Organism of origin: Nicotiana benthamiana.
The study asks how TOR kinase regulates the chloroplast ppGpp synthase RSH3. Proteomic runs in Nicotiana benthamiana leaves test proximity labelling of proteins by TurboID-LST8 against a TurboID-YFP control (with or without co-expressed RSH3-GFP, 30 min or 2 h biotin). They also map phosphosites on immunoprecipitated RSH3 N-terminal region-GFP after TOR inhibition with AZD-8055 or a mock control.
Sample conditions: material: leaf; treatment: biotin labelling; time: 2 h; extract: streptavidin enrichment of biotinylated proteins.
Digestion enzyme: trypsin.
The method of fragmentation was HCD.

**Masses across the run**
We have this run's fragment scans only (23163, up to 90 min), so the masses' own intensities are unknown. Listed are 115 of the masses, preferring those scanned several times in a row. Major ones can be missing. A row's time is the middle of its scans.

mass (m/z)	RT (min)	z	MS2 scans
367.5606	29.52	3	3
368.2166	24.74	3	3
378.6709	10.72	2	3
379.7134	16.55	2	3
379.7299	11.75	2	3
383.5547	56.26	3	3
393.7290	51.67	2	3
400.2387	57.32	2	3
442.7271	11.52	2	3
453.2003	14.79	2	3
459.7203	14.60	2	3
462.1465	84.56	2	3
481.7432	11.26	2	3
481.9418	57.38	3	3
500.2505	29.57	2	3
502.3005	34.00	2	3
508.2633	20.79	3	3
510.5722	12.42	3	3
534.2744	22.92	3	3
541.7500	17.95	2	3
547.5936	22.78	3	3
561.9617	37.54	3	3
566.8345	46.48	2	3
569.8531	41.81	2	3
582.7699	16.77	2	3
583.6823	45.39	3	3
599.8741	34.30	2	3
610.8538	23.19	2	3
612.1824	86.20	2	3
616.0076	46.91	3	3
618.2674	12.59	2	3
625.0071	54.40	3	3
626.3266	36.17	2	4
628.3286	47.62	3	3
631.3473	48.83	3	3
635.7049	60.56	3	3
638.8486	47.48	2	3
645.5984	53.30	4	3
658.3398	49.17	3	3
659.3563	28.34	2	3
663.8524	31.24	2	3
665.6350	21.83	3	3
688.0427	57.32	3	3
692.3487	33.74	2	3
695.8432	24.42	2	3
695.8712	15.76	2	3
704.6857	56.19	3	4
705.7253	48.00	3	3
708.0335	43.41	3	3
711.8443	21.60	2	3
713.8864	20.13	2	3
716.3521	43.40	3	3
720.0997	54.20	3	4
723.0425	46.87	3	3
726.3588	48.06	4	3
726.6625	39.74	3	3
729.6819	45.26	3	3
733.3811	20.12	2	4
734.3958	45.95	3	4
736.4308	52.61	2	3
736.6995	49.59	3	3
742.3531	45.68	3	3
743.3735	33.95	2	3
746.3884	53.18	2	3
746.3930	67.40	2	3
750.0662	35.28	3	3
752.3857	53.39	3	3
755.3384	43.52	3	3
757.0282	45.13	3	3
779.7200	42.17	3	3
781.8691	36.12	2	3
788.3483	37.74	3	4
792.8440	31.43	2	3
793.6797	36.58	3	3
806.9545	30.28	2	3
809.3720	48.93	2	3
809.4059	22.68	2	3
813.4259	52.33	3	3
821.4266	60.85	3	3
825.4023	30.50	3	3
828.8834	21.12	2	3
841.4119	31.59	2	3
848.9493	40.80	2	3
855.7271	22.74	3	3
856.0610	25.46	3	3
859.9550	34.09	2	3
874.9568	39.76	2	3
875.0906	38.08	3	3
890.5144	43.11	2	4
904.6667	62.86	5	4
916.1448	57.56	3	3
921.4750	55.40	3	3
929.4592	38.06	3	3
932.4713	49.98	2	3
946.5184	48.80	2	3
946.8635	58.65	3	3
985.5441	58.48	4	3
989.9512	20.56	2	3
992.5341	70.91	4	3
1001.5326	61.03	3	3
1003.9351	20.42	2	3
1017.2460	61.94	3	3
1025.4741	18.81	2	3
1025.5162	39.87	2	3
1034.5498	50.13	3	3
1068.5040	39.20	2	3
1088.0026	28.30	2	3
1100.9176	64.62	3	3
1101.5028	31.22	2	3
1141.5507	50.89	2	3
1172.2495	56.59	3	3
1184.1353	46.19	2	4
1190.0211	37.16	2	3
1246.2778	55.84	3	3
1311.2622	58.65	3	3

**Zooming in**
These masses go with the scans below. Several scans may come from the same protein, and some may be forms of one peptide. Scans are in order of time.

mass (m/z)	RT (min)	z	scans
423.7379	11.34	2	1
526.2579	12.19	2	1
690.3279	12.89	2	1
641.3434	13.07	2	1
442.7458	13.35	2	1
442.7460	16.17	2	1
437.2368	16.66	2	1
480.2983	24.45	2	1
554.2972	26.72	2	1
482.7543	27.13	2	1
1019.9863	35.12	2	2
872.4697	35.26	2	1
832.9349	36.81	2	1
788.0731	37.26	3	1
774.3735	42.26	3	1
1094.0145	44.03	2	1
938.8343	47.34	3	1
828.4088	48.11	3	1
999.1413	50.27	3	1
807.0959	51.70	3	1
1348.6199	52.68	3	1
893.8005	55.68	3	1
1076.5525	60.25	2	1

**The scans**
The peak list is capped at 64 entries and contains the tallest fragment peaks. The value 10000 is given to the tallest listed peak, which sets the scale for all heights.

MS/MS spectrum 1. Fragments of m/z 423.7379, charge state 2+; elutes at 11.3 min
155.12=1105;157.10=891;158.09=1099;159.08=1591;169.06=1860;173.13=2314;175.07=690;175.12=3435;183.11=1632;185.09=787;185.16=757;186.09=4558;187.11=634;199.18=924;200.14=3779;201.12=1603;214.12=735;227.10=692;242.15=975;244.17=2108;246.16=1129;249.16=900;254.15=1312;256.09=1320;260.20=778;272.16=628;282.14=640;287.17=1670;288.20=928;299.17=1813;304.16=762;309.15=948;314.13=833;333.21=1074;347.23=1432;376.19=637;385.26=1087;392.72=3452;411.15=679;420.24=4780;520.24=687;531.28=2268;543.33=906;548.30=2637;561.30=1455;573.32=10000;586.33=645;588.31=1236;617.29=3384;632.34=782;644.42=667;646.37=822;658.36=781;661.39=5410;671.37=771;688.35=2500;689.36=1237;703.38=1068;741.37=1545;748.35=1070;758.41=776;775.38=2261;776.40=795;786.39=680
Assignment: ANLQSSVK (almost certain)
Labelled peaks: 158.09: a2; 169.06: b2-NH3; 186.09: b2; 282.14: b3-NH3; 299.17: b3; 333.21: y3; 420.24: y4; 531.28: y5-NH3; 548.30: y5; 661.39: y6; 758.41: y7-NH3

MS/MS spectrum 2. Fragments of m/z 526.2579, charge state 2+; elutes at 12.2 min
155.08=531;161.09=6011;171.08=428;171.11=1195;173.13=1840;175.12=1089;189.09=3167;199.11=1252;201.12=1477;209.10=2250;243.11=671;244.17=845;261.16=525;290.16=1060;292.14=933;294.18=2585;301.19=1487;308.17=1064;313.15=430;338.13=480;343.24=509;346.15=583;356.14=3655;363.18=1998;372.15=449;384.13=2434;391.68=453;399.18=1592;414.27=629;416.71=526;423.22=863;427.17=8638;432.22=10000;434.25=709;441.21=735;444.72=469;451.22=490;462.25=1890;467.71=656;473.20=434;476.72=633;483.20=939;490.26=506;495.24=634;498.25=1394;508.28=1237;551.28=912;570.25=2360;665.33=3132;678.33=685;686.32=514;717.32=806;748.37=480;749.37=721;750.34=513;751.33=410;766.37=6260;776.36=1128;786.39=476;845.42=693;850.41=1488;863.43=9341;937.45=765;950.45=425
Assignment: TSPTNQEFK (almost certain)
Labelled peaks: 161.09: a2; 171.08: b2-H2O; 171.11: internal-PT-CO; 189.09: b2; 199.11: internal-PT; 243.11: internal-NQ; 294.18: y2; 313.15: internal-PTN; 372.15: internal-NQE; 432.22: y7++; 441.21: internal-PTNQ; 473.20: internal-TNQE; 551.28: y4; 570.25: internal-PTNQE; 665.33: y5; 717.32: internal-PTNQEF; 748.37: y6-H2O; 766.37: y6; 845.42: y7-H2O; 863.43: y7; 950.45: y8

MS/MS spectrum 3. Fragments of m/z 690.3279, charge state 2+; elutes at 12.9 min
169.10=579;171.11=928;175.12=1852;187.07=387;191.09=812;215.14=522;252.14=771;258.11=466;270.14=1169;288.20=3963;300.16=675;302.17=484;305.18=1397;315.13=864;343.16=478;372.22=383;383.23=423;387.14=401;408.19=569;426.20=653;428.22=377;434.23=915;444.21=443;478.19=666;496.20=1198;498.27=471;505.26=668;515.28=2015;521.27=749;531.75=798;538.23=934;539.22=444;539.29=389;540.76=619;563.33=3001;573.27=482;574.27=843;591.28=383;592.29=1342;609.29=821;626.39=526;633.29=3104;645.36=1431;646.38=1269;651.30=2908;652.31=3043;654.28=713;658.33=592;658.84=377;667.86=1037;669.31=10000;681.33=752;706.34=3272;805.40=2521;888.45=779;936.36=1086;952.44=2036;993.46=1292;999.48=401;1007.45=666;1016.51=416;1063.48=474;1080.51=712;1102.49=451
Assignment: LGEQM[Oxidation]VNSAEGTK (almost certain)
Labelled peaks: 171.11: b2; 258.11: internal-AEG; 300.16: b3; 305.18: y3; 315.13: internal-GEQ; 428.22: b4; 434.23: y4; 505.26: y5; 531.75: y10-H2O++; 540.76: y10++; 574.27: y6-H2O; 592.29: y6; 681.33: prec-H2O++; 706.34: y7; 805.40: y8; 952.44: y9; 1016.51: y10-CH4SO; 1063.48: y10-NH3; 1080.51: y10

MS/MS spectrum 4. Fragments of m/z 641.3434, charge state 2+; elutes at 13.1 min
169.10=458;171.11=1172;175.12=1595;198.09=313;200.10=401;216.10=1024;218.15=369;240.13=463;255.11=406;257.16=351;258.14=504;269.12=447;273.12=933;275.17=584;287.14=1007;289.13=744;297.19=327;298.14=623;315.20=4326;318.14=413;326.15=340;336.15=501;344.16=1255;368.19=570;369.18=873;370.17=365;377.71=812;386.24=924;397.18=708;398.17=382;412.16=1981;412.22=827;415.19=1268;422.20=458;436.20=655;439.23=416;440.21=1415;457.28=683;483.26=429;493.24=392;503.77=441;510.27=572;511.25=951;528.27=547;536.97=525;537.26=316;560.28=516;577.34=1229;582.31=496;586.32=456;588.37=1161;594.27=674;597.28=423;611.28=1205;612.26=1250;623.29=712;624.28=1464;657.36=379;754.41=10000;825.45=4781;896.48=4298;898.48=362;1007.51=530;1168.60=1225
Assignment: IGSQAAPAEAAPAK (almost certain)
Labelled peaks: 169.10: internal-AP; 171.11: b2; 198.09: internal-SQ-H2O; 200.10: internal-QA; 216.10: internal-SQ; 218.15: y2; 240.13: b3-H2O; 255.11: internal-GSQ-H2O; 258.14: b3; 269.12: internal-SQA-H2O; 273.12: internal-GSQ; 287.14: internal-SQA; 297.19: y3-H2O; 298.14: internal-PAE; 315.20: y3; 344.16: internal-GSQA; 368.19: b4-H2O; 369.18: b4-NH3; 377.71: y8++; 386.24: y4; 439.23: b5-H2O; 440.21: b5-NH3; 457.28: y5; 503.77: y11-H2O++; 510.27: b6-H2O; 511.25: b6-NH3; 528.27: b6; 537.26: internal-PAEAAP; 586.32: y6; 657.36: y7; 754.41: y8; 825.45: y9; 896.48: y10; 1007.51: y11-NH3; 1168.60: y13

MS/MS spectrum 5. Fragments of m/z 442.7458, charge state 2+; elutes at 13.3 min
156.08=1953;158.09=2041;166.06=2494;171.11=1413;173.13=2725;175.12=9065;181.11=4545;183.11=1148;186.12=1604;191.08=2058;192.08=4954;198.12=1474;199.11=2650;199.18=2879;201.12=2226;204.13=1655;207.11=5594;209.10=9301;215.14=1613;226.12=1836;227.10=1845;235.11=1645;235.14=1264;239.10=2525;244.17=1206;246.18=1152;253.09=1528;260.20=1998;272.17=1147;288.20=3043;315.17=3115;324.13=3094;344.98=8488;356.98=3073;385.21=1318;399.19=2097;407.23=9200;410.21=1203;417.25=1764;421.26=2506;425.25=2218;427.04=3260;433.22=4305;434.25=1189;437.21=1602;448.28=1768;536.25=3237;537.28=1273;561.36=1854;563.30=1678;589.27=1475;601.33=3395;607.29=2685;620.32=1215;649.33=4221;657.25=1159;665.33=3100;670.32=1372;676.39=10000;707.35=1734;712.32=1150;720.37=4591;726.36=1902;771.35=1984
Assignment: AHDLSTLK (almost certain)
Labelled peaks: 181.11: a2; 209.10: b2; 260.20: y2; 324.13: b3; 407.23: y7++; 437.21: b4; 448.28: y4; 561.36: y5; 607.29: b6-H2O; 676.39: y6; 720.37: b7-H2O

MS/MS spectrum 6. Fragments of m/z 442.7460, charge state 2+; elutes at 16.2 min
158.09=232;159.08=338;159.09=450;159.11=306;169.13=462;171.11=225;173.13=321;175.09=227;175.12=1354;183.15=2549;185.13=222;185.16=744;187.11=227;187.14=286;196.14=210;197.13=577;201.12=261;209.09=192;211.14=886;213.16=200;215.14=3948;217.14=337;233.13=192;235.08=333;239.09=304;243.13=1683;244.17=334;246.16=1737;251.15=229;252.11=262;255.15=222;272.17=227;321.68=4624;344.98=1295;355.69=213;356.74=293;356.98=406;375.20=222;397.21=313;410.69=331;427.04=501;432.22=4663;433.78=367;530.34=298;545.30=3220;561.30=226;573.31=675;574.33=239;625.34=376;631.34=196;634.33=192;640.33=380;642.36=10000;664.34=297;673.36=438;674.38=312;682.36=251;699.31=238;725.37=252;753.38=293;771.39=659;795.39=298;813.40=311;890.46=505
Assignment: IEPLGEAR (almost certain)
Labelled peaks: 158.09: y1-NH3; 171.11: internal-LG; 175.12: y1; 183.15: internal-PL-CO; 211.14: internal-PL; 215.14: a2; 243.13: b2; 246.16: y2; 321.68: y6++; 375.20: y3; 397.21: internal-EPLG; 432.22: y4; 545.30: y5; 642.36: y6; 753.38: y7-H2O

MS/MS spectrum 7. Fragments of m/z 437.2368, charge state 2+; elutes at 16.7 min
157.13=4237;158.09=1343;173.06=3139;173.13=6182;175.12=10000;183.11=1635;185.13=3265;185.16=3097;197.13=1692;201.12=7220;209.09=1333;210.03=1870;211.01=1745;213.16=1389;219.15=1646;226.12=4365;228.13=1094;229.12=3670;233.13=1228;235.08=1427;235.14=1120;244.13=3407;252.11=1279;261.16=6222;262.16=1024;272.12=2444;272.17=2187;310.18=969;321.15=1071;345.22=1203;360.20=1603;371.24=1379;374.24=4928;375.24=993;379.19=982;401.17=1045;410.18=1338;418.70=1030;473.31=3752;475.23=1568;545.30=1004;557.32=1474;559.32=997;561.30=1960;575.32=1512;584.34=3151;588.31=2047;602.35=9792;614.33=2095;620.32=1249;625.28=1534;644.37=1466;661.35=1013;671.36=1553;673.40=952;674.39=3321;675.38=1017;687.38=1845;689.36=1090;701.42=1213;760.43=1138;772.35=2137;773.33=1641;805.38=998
Assignment: DGVEVLNK (almost certain)
Labelled peaks: 173.06: b2; 244.13: a3; 261.16: y2; 272.12: b3; 374.24: y3; 401.17: b4; 473.31: y4; 584.34: y5-H2O; 602.35: y5; 701.42: y6

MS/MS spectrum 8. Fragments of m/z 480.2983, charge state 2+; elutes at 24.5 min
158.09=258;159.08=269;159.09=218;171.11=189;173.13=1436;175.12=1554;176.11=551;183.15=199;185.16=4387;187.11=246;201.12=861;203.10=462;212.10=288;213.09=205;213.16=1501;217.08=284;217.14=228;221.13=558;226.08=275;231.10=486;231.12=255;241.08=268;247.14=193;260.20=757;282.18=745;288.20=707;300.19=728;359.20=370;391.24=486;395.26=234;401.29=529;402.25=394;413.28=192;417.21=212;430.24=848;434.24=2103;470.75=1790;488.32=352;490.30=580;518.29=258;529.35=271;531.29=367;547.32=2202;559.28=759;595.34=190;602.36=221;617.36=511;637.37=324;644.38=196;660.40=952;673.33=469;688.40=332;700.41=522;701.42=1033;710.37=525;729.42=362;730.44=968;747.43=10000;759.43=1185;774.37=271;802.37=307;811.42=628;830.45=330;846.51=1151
Assignment: IVSLLGTTR (almost certain)
Labelled peaks: 158.09: y1-NH3; 159.08: internal-GT; 171.11: internal-LG; 173.13: internal-SL-CO; 175.12: y1; 185.16: a2; 187.11: internal-VS; 201.12: internal-SL; 203.10: internal-TT; 213.16: b2; 282.18: b3-H2O; 300.19: b3; 359.20: y3-H2O; 395.26: b4-H2O; 413.28: b4; 417.21: y4-NH3; 434.24: y4; 547.32: y5; 660.40: y6; 729.42: y7-H2O; 747.43: y7; 846.51: y8

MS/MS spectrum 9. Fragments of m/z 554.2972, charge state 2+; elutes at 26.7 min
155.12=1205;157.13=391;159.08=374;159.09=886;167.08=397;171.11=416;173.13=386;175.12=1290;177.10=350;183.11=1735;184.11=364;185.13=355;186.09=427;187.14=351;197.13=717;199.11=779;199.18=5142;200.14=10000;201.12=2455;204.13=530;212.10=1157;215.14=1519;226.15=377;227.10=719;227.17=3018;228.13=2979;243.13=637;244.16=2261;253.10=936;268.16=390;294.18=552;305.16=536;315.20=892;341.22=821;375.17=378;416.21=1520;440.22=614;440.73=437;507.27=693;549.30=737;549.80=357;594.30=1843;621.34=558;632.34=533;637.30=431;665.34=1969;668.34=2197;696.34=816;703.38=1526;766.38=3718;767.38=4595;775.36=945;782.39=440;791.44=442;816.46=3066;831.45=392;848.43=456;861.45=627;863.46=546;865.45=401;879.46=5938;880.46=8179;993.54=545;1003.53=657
Assignment: NILAM[Oxidation]SFAPK (almost certain)
Labelled peaks: 200.14: a2; 226.15: y2-H2O; 228.13: b2; 244.16: y2; 315.20: y3; 341.22: b3; 440.73: y8++; 549.30: y5; 632.34: y6-CH4SO; 696.34: y6; 703.38: y7-CH4SO; 767.38: y7; 816.46: y8-CH4SO; 880.46: y8; 993.54: y9
Likely co-fragmented peptide: IILTASGGAFR (2+), giving 175.12: y1; 227.17: b2; 507.27: y5; 594.30: y6; 665.34: y7; 766.38: y8; 879.46: y9

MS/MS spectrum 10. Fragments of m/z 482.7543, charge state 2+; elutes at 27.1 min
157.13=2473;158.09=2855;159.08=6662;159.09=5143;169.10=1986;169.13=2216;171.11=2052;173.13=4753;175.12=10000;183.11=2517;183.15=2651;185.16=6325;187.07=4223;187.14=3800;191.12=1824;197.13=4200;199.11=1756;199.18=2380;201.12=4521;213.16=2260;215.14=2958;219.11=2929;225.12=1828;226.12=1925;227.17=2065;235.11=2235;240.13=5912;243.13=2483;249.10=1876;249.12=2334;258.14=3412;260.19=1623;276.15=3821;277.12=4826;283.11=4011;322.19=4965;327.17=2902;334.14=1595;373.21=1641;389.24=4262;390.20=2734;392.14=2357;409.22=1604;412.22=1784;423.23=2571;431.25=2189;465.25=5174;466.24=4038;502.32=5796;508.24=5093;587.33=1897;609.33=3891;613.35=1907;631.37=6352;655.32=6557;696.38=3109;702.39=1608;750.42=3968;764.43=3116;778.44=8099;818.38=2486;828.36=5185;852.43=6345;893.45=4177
Assignment: ADFELLEK (almost certain)
Labelled peaks: 159.08: a2; 187.07: b2; 258.14: y2-H2O; 276.15: y2; 334.14: b3; 389.24: y3; 390.20: internal-FEL; 392.14: internal-DFE; 502.32: y4; 613.35: y5-H2O; 631.37: y5; 778.44: y6; 818.38: b7; 893.45: y7

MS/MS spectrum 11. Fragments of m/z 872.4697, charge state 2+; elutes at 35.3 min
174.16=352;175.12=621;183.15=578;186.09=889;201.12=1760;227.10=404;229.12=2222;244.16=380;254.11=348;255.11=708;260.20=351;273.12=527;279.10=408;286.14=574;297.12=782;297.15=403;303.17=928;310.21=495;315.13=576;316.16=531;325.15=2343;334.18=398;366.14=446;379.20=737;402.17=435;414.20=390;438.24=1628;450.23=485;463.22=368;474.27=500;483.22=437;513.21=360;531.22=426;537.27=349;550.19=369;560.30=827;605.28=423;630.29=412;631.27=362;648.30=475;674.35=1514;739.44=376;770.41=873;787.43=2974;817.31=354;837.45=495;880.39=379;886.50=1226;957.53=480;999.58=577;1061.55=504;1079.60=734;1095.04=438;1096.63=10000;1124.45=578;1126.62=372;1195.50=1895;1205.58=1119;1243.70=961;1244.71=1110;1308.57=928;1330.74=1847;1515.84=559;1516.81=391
Assignment: VEGQSFPLVLNGQDLK (almost certain)
Labelled peaks: 186.09: internal-GQ; 201.12: a2; 229.12: b2; 255.11: internal-GQS-H2O; 260.20: y2; 273.12: internal-GQS; 286.14: b3; 297.12: internal-EGQ-H2O; 310.21: internal-PLV; 315.13: internal-EGQ; 414.20: b4; 483.22: b5-H2O; 560.30: y5; 630.29: b6-H2O; 631.27: b6-NH3; 648.30: b6; 674.35: y6; 770.41: y7-NH3; 787.43: y7; 886.50: y8; 999.58: y9; 1079.60: y10-NH3; 1096.63: y10; 1243.70: y11; 1244.71: y11 isotope; 1330.74: y12

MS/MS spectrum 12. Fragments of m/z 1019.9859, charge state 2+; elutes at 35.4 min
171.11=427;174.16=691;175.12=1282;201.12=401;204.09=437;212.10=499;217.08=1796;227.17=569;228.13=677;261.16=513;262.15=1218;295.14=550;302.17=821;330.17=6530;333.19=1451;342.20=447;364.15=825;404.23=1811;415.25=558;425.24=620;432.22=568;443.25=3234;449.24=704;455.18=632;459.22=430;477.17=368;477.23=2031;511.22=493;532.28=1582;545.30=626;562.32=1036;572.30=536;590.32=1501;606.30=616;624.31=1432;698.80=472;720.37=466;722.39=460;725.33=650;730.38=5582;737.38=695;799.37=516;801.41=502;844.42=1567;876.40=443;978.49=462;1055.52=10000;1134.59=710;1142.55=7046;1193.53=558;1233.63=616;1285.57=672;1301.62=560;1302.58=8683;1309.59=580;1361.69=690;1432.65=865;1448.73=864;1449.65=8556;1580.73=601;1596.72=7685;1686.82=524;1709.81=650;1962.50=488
Assignment: TDIIFFC[Carbamidomethyl]SPNNPTGAAASR (almost certain)
Labelled peaks: 175.12: y1; 212.10: internal-PN; 217.08: b2; 227.17: internal-II; 261.16: internal-IF; 262.15: y2; 295.14: internal-FF; 302.17: a3; 330.17: b3; 333.19: y3; 342.20: internal-DII; 404.23: y4; 415.25: a4; 425.24: b4-H2O; 443.25: b4; 455.18: internal-FFC[Carbamidomethyl]; 532.28: y6; 562.32: a5; 572.30: b5-H2O; 590.32: b5; 725.33: y14++; 730.38: y8; 737.38: b6; 844.42: y9; 1055.52: y11; 1142.55: y12; 1302.58: y13; 1309.59: b11; 1449.65: y14; 1596.72: y15; 1709.81: y16

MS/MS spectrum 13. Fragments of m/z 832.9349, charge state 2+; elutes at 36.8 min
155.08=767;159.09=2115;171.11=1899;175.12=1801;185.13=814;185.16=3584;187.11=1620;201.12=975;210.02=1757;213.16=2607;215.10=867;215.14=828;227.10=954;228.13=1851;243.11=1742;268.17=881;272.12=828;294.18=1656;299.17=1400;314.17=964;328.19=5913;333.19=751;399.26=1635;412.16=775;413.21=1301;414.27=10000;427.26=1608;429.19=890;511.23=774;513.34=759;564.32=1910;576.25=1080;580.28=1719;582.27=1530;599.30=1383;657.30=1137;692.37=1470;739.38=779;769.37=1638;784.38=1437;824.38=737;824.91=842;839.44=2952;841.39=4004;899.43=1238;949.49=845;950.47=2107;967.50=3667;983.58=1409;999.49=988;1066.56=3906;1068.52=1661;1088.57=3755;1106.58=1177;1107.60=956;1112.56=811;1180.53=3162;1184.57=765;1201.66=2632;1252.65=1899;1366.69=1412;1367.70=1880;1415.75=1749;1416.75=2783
Assignment: AVQNWVQFQGNVFK (almost certain)
Labelled peaks: 159.09: W immonium; 171.11: b2; 294.18: y2; 299.17: b3; 413.21: b4; 429.19: internal-QNW; 564.32: y5; 582.27: b5-NH3; 599.30: b5; 692.37: y6; 839.44: y7; 950.47: y8-NH3; 967.50: y8; 1066.56: y9; 1252.65: y10; 1366.69: y11; 1367.70: y11 isotope

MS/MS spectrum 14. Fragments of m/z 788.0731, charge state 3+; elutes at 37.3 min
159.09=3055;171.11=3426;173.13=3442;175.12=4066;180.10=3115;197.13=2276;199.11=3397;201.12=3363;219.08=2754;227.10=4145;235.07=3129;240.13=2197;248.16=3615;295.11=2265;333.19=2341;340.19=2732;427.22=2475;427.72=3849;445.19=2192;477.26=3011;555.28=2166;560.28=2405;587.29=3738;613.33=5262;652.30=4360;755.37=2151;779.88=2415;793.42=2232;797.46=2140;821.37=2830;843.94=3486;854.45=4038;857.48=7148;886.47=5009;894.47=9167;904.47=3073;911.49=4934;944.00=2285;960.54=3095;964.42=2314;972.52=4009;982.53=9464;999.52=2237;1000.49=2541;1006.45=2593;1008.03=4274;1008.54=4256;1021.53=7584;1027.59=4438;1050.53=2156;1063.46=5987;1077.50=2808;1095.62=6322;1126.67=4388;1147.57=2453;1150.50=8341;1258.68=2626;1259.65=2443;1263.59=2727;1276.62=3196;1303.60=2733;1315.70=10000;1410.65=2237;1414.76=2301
Assignment: ISM[Oxidation]AGVTTGNVGYLANAIHEVTK (almost certain)
Labelled peaks: 173.13: a2; 201.12: b2; 248.16: y2; 613.33: y5; 793.42: y15++; 797.46: y7; 843.94: y16++; 894.47: y17++; 911.49: y8; 944.00: y18++; 972.52: y19++; 982.53: y9; 999.52: y20-NH3++; 1008.03: y20++; 1095.62: y10; 1258.68: y11; 1315.70: y12; 1414.76: y13

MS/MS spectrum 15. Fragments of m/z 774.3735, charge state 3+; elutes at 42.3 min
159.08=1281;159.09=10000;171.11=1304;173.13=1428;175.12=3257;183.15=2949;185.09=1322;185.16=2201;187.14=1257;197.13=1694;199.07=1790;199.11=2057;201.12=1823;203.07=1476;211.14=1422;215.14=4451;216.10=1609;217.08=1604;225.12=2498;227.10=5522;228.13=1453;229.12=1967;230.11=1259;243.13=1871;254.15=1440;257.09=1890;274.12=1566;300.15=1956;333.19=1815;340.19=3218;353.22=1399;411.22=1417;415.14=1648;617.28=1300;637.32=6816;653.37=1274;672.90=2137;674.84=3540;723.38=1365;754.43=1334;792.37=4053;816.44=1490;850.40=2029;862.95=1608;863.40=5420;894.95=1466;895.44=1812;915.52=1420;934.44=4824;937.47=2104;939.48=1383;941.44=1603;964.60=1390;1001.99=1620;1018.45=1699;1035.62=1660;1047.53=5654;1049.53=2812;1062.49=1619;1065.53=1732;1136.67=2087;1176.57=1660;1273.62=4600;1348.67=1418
Assignment: ESTDVEDLFIAHIAGM[Oxidation]DTLAR picked at isotope +1 (about even)
Labelled peaks: 175.12: y1; 199.07: b2-H2O; 217.08: b2; 415.14: b4-H2O; 850.40: y8; 862.95: y16-CH4SO++; 894.95: y16++; 1001.99: y18++

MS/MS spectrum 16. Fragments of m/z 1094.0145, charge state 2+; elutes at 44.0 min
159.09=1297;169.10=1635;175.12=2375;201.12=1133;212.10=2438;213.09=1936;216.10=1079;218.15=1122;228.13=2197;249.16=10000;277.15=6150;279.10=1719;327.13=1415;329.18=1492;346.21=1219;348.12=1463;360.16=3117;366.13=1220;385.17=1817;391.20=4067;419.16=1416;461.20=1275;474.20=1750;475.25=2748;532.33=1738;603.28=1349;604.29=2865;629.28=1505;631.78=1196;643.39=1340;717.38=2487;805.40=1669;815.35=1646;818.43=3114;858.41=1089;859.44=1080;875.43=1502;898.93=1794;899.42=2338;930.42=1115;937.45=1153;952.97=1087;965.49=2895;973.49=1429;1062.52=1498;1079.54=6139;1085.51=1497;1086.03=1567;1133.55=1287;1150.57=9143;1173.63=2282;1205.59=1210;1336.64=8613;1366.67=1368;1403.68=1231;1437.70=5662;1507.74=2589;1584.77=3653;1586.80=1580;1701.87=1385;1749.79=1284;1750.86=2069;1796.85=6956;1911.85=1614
Assignment: YINPDFTWANFTLEEQAK (highly likely)
Labelled peaks: 159.09: W immonium; 201.12: y2-NH3; 212.10: internal-NP; 213.09: internal-PD; 218.15: y2; 228.13: internal-IN; 249.16: a2; 277.15: b2; 327.13: internal-NPD; 329.18: y3-NH3; 346.21: y3; 360.16: internal-PDF; 391.20: b3; 461.20: internal-PDFT; 474.20: internal-NPDF; 475.25: y4; 603.28: b5; 604.29: y5; 717.38: y6; 818.43: y7; 898.93: y15++; 965.49: y8; 1062.52: y9-NH3; 1079.54: y9; 1085.51: prec-NH3++; 1133.55: y10-NH3; 1150.57: y10; 1336.64: y11; 1437.70: y12; 1584.77: y13; 1796.85: y15

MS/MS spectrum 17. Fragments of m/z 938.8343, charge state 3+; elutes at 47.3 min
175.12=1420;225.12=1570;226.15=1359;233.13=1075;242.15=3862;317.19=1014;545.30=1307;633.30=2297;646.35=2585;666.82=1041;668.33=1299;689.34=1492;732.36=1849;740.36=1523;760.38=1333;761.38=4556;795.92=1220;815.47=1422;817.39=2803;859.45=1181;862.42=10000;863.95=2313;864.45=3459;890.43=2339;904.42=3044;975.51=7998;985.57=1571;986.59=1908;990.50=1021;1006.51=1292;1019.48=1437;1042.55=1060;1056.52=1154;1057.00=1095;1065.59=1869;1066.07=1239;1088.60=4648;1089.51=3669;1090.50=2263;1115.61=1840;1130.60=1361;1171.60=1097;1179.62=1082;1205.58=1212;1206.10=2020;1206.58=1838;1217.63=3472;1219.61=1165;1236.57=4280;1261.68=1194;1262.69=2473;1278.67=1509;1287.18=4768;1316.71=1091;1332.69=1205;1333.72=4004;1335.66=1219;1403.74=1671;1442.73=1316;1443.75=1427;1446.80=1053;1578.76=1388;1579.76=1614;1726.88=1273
Assignment: LQGGTVESPKPGFISVEILTDTVEAAR (almost certain)
Labelled peaks: 175.12: y1; 225.12: b2-NH3; 226.15: internal-PK; 242.15: b2; 317.19: y3; 545.30: y5; 646.35: y6; 761.38: y7; 862.42: y8; 863.95: b17++; 864.45: b17++ isotope; 975.51: y9; 1088.60: y10; 1179.62: y22++; 1217.63: y11; 1278.67: y25-NH3++; 1287.18: y25++; 1316.71: y12; 1403.74: y13; 1726.88: b17

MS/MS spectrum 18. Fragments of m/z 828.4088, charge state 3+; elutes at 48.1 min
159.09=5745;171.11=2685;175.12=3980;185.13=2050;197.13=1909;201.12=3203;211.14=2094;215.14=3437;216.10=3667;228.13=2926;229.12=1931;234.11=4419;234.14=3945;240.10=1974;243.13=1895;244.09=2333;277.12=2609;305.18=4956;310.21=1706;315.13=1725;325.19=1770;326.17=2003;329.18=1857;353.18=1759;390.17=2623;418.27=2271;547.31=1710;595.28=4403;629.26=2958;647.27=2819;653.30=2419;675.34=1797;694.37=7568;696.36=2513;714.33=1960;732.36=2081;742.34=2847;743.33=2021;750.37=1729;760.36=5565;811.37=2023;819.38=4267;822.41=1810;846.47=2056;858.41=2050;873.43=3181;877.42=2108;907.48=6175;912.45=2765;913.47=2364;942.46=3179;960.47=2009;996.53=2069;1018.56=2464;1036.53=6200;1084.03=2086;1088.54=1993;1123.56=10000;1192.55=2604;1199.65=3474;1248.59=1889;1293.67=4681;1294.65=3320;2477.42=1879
Assignment: EQLEM[Oxidation]ILSTEGLSENVFEIASK (almost certain)
Labelled peaks: 171.11: internal-GL; 185.13: internal-IA; 201.12: y4-NH3++; 215.14: internal-LE-CO; 216.10: internal-EN-CO; 234.14: y2; 240.10: b2-H2O; 243.13: internal-LE; 244.09: internal-EN; 277.12: internal-FE; 305.18: y3; 353.18: b3-H2O; 390.17: internal-LEM[Oxidation]; 418.27: y4; 547.31: y5; 629.26: b5-H2O; 647.27: b5; 694.37: y6; 732.36: a6; 742.34: b6-H2O; 743.33: b6-NH3; 760.36: b6; 822.41: prec-H2O+++; 873.43: b7; 907.48: y8; 942.46: b8-H2O; 960.47: b8; 1036.53: y9; 1123.56: y10; 1293.67: y12

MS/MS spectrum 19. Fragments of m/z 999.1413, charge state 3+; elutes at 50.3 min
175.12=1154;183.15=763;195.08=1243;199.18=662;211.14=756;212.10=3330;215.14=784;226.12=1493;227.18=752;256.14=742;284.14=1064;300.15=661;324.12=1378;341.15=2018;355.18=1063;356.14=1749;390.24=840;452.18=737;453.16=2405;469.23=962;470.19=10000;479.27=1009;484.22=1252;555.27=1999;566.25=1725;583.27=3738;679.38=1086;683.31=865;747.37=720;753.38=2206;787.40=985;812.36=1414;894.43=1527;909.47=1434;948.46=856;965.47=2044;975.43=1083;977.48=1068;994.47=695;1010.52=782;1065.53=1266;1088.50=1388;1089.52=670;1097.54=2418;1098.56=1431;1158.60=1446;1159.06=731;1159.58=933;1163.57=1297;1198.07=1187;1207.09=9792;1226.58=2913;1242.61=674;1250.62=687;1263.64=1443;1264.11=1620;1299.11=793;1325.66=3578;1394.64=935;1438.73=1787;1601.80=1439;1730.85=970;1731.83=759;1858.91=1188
Assignment: NPEEIPWAEAGAEYIVESTGVFTDKDK (almost certain)
Labelled peaks: 183.15: internal-IP-CO; 195.08: b2-NH3; 211.14: internal-IP; 212.10: b2; 256.14: internal-PW-CO; 284.14: internal-PW; 324.12: b3-NH3; 341.15: b3; 355.18: internal-PWA; 356.14: internal-PEE; 390.24: y3; 452.18: b4-H2O; 453.16: b4-NH3; 469.23: internal-PEEI; 470.19: b4; 484.22: internal-PWAE; 566.25: b5-NH3; 583.27: b5; 753.38: y6; 909.47: y8; 965.47: y18++; 1010.52: y9; 1065.53: y20++; 1097.54: y10; 1198.07: y22-H2O++; 1207.09: y22++; 1226.58: y11; 1263.64: y23++; 1325.66: y12; 1394.64: b13; 1438.73: y13; 1601.80: y14; 1730.85: y15; 1858.91: y17

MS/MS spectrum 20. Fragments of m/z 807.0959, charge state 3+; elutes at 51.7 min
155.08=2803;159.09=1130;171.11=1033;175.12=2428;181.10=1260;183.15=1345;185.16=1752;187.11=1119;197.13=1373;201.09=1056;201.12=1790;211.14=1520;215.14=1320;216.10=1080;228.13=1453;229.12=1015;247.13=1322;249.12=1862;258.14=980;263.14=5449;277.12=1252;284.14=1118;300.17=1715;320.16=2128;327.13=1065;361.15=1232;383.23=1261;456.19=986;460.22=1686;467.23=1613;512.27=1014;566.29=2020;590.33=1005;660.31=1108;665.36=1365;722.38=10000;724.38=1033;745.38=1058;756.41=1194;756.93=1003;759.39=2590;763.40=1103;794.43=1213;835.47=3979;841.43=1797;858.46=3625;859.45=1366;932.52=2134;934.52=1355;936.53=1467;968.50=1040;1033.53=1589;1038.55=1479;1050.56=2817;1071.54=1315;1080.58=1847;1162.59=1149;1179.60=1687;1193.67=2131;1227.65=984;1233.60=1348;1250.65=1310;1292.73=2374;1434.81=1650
Assignment: LWVM[Oxidation]NVVPTIAENTLGVVYER (almost certain)
Labelled peaks: 159.09: W immonium; 171.11: internal-LG; 175.12: y1; 197.13: internal-VP; 201.09: internal-AE; 215.14: internal-TI; 216.10: internal-NT; 263.14: internal-VY; 300.17: b2; 361.15: internal-VM[Oxidation]N; 460.22: internal-VM[Oxidation]NV; 467.23: y3; 512.27: internal-PTIAE; 566.29: y4; 660.31: b5; 665.36: y5; 722.38: y6; 724.38: y13-NH3++; 759.39: b6; 835.47: y7; 841.43: b7-NH3; 858.46: b7; 936.53: y8; 1033.53: y9-NH3; 1038.55: b9-H2O; 1050.56: y9; 1162.59: y10-NH3; 1179.60: y10; 1233.60: y11-NH3; 1250.65: y11

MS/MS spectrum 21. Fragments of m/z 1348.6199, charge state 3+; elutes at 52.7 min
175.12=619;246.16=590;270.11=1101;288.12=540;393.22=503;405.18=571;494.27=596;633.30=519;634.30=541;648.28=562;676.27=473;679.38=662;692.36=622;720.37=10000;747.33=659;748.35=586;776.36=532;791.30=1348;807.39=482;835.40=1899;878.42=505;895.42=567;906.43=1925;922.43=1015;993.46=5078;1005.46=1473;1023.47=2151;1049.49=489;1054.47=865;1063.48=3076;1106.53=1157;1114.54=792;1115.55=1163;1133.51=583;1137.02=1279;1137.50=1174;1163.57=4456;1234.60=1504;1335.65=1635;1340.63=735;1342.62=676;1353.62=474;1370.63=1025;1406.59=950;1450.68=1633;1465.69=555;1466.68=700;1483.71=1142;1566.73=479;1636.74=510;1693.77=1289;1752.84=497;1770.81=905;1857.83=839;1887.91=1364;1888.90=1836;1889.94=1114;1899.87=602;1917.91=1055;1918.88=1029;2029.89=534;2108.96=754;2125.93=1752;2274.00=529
Assignment: unknown
Some peaks fit a peptide that may have been co-isolated: YLGPFSEQTPSYLTGEFPGDYGWDTAGLSADPETFAR (3+), giving 175.12: y1; 246.16: y2; 393.22: y3; 494.27: y4; 720.37: y6; 835.40: y7; 906.43: y8; 922.43: b8; 993.46: y9; 1023.47: b9; 1163.57: y11; 1234.60: y12; 1335.65: y13; 1370.63: b12; 1450.68: y14; 1483.71: b13; 1693.77: y16

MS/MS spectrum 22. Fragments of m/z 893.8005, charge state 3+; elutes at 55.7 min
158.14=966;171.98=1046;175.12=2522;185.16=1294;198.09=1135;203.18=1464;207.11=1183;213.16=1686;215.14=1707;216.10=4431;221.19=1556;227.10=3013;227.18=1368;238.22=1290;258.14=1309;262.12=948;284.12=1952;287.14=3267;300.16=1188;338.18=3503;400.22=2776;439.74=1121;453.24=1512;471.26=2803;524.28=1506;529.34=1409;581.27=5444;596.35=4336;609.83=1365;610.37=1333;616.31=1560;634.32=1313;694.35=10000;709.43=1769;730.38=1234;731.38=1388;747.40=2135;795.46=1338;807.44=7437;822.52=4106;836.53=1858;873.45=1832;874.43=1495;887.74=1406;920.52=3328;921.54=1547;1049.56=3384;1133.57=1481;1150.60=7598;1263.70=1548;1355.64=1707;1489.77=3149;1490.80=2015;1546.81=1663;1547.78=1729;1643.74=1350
Assignment: NTALAYLGSLEGPEITELLLNEYR (almost certain)
Labelled peaks: 175.12: y1; 198.09: b2-H2O; 215.14: internal-IT; 216.10: b2; 227.10: internal-PE; 227.18: internal-LL; 258.14: internal-LGS; 284.12: internal-EGP; 287.14: b3; 338.18: y2; 400.22: b4; 453.24: b5-H2O; 471.26: b5; 581.27: y4; 616.31: b6-H2O; 634.32: b6; 694.35: y5; 730.38: b7-NH3; 747.40: b7; 807.44: y6; 873.45: b9-H2O; 874.43: b9-NH3; 920.52: y7; 1049.56: y8; 1150.60: y9; 1263.70: y10; 1546.81: y13

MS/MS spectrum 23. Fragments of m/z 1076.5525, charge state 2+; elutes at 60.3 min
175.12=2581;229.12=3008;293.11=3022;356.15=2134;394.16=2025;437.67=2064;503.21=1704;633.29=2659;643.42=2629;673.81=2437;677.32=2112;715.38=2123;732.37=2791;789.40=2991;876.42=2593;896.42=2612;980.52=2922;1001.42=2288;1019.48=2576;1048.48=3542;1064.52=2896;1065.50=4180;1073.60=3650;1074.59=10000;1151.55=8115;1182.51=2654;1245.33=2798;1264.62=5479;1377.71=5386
Assignment: not identified

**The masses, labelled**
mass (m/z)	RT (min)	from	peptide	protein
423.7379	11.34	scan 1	ANLQSSVK	Glyoxysomal fatty acid beta-oxidation multifunctional protein MFP-a (A0A1U7VWJ8)
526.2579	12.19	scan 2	TSPTNQEFK	AGO4-2 (Q2LFC1)
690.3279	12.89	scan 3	LGEQM[Oxidation]VNSAEGTK	dynamin GTPase (A0A1U7W067)
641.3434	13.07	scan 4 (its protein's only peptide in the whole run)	IGSQAAPAEAAPAK	Elongation factor 1-beta (A0A1S3WZX1) (rests on one peptide)
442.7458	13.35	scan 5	AHDLSTLK	LL-diaminopimelate aminotransferase, chloroplastic (A0A1U7YA11)
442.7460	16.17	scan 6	IEPLGEAR	Glyoxysomal fatty acid beta-oxidation multifunctional protein MFP-a (A0A1U7VWJ8)
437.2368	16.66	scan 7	DGVEVLNK	Methyltransferase (B2D077)
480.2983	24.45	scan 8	IVSLLGTTR	Methyltransferase (B2D077)
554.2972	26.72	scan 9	NILAM[Oxidation]SFAPK	Methyltransferase (B2D077)
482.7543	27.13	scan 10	ADFELLEK	Xylose isomerase (A0A1U7YSL8)
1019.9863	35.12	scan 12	TDIIFFC[Carbamidomethyl]SPNNPTGAAASR	LL-diaminopimelate aminotransferase, chloroplastic (A0A1U7YA11)
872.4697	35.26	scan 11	VEGQSFPLVLNGQDLK	Puromycin-sensitive aminopeptidase (A0A1U7X8T4)
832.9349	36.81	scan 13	AVQNWVQFQGNVFK	Methyltransferase (B2D077)
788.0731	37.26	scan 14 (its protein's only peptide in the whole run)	ISM[Oxidation]AGVTTGNVGYLANAIHEVTK	Aspartate aminotransferase (A0A1S4AT92) (rests on one peptide)
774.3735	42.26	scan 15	ESTDVEDLFIAHIAGM[Oxidation]DTLAR picked at isotope +1 (uncertain)	Xylose isomerase (A0A1U7YSL8), if the peptide is right
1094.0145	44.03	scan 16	YINPDFTWANFTLEEQAK	UDP-glucose 4,6-dehydratase (A0A1U7W8H4)
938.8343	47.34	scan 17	LQGGTVESPKPGFISVEILTDTVEAAR	Glyoxysomal fatty acid beta-oxidation multifunctional protein MFP-a (A0A1U7VWJ8)
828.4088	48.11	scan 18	EQLEM[Oxidation]ILSTEGLSENVFEIASK	Puromycin-sensitive aminopeptidase (A0A1U7X8T4)
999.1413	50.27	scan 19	NPEEIPWAEAGAEYIVESTGVFTDKDK	Glyceraldehyde-3-phosphate dehydrogenase (A0A1U7XQW1)
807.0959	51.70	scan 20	LWVM[Oxidation]NVVPTIAENTLGVVYER	Methyltransferase (B2D077)
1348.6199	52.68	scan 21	no label	-
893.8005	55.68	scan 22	NTALAYLGSLEGPEITELLLNEYR	Puromycin-sensitive aminopeptidase (A0A1U7X8T4)
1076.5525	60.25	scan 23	no label	-

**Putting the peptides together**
- Scans 1, 6 and 17: 3 peptides of Glyoxysomal fatty acid beta-oxidation multifunctional protein MFP-a (LOC104220198, A0A1U7VWJ8, Nicotiana sylvestris). These scans cover residues 76-102, 221-228 and 357-364 of its 725 residues.
- Scans 5 and 12: 2 peptides of LL-diaminopimelate aminotransferase, chloroplastic (LOC104245927, A0A1U7YA11, Nicotiana sylvestris). These scans cover residues 116-123 and 233-251 of its 460 residues.
- Scans 7, 8, 9, 13 and 20: 5 peptides of Methyltransferase (B2D077, Nicotiana benthamiana). These scans cover residues 165-178, 229-238, 452-460, 483-503 and 562-569 of its 617 residues.
- Scans 11, 18 and 22: 3 peptides of Puromycin-sensitive aminopeptidase (LOC104234223, A0A1U7X8T4, Nicotiana sylvestris). These scans cover residues 138-153, 792-815 and 954-975 of its 979 residues.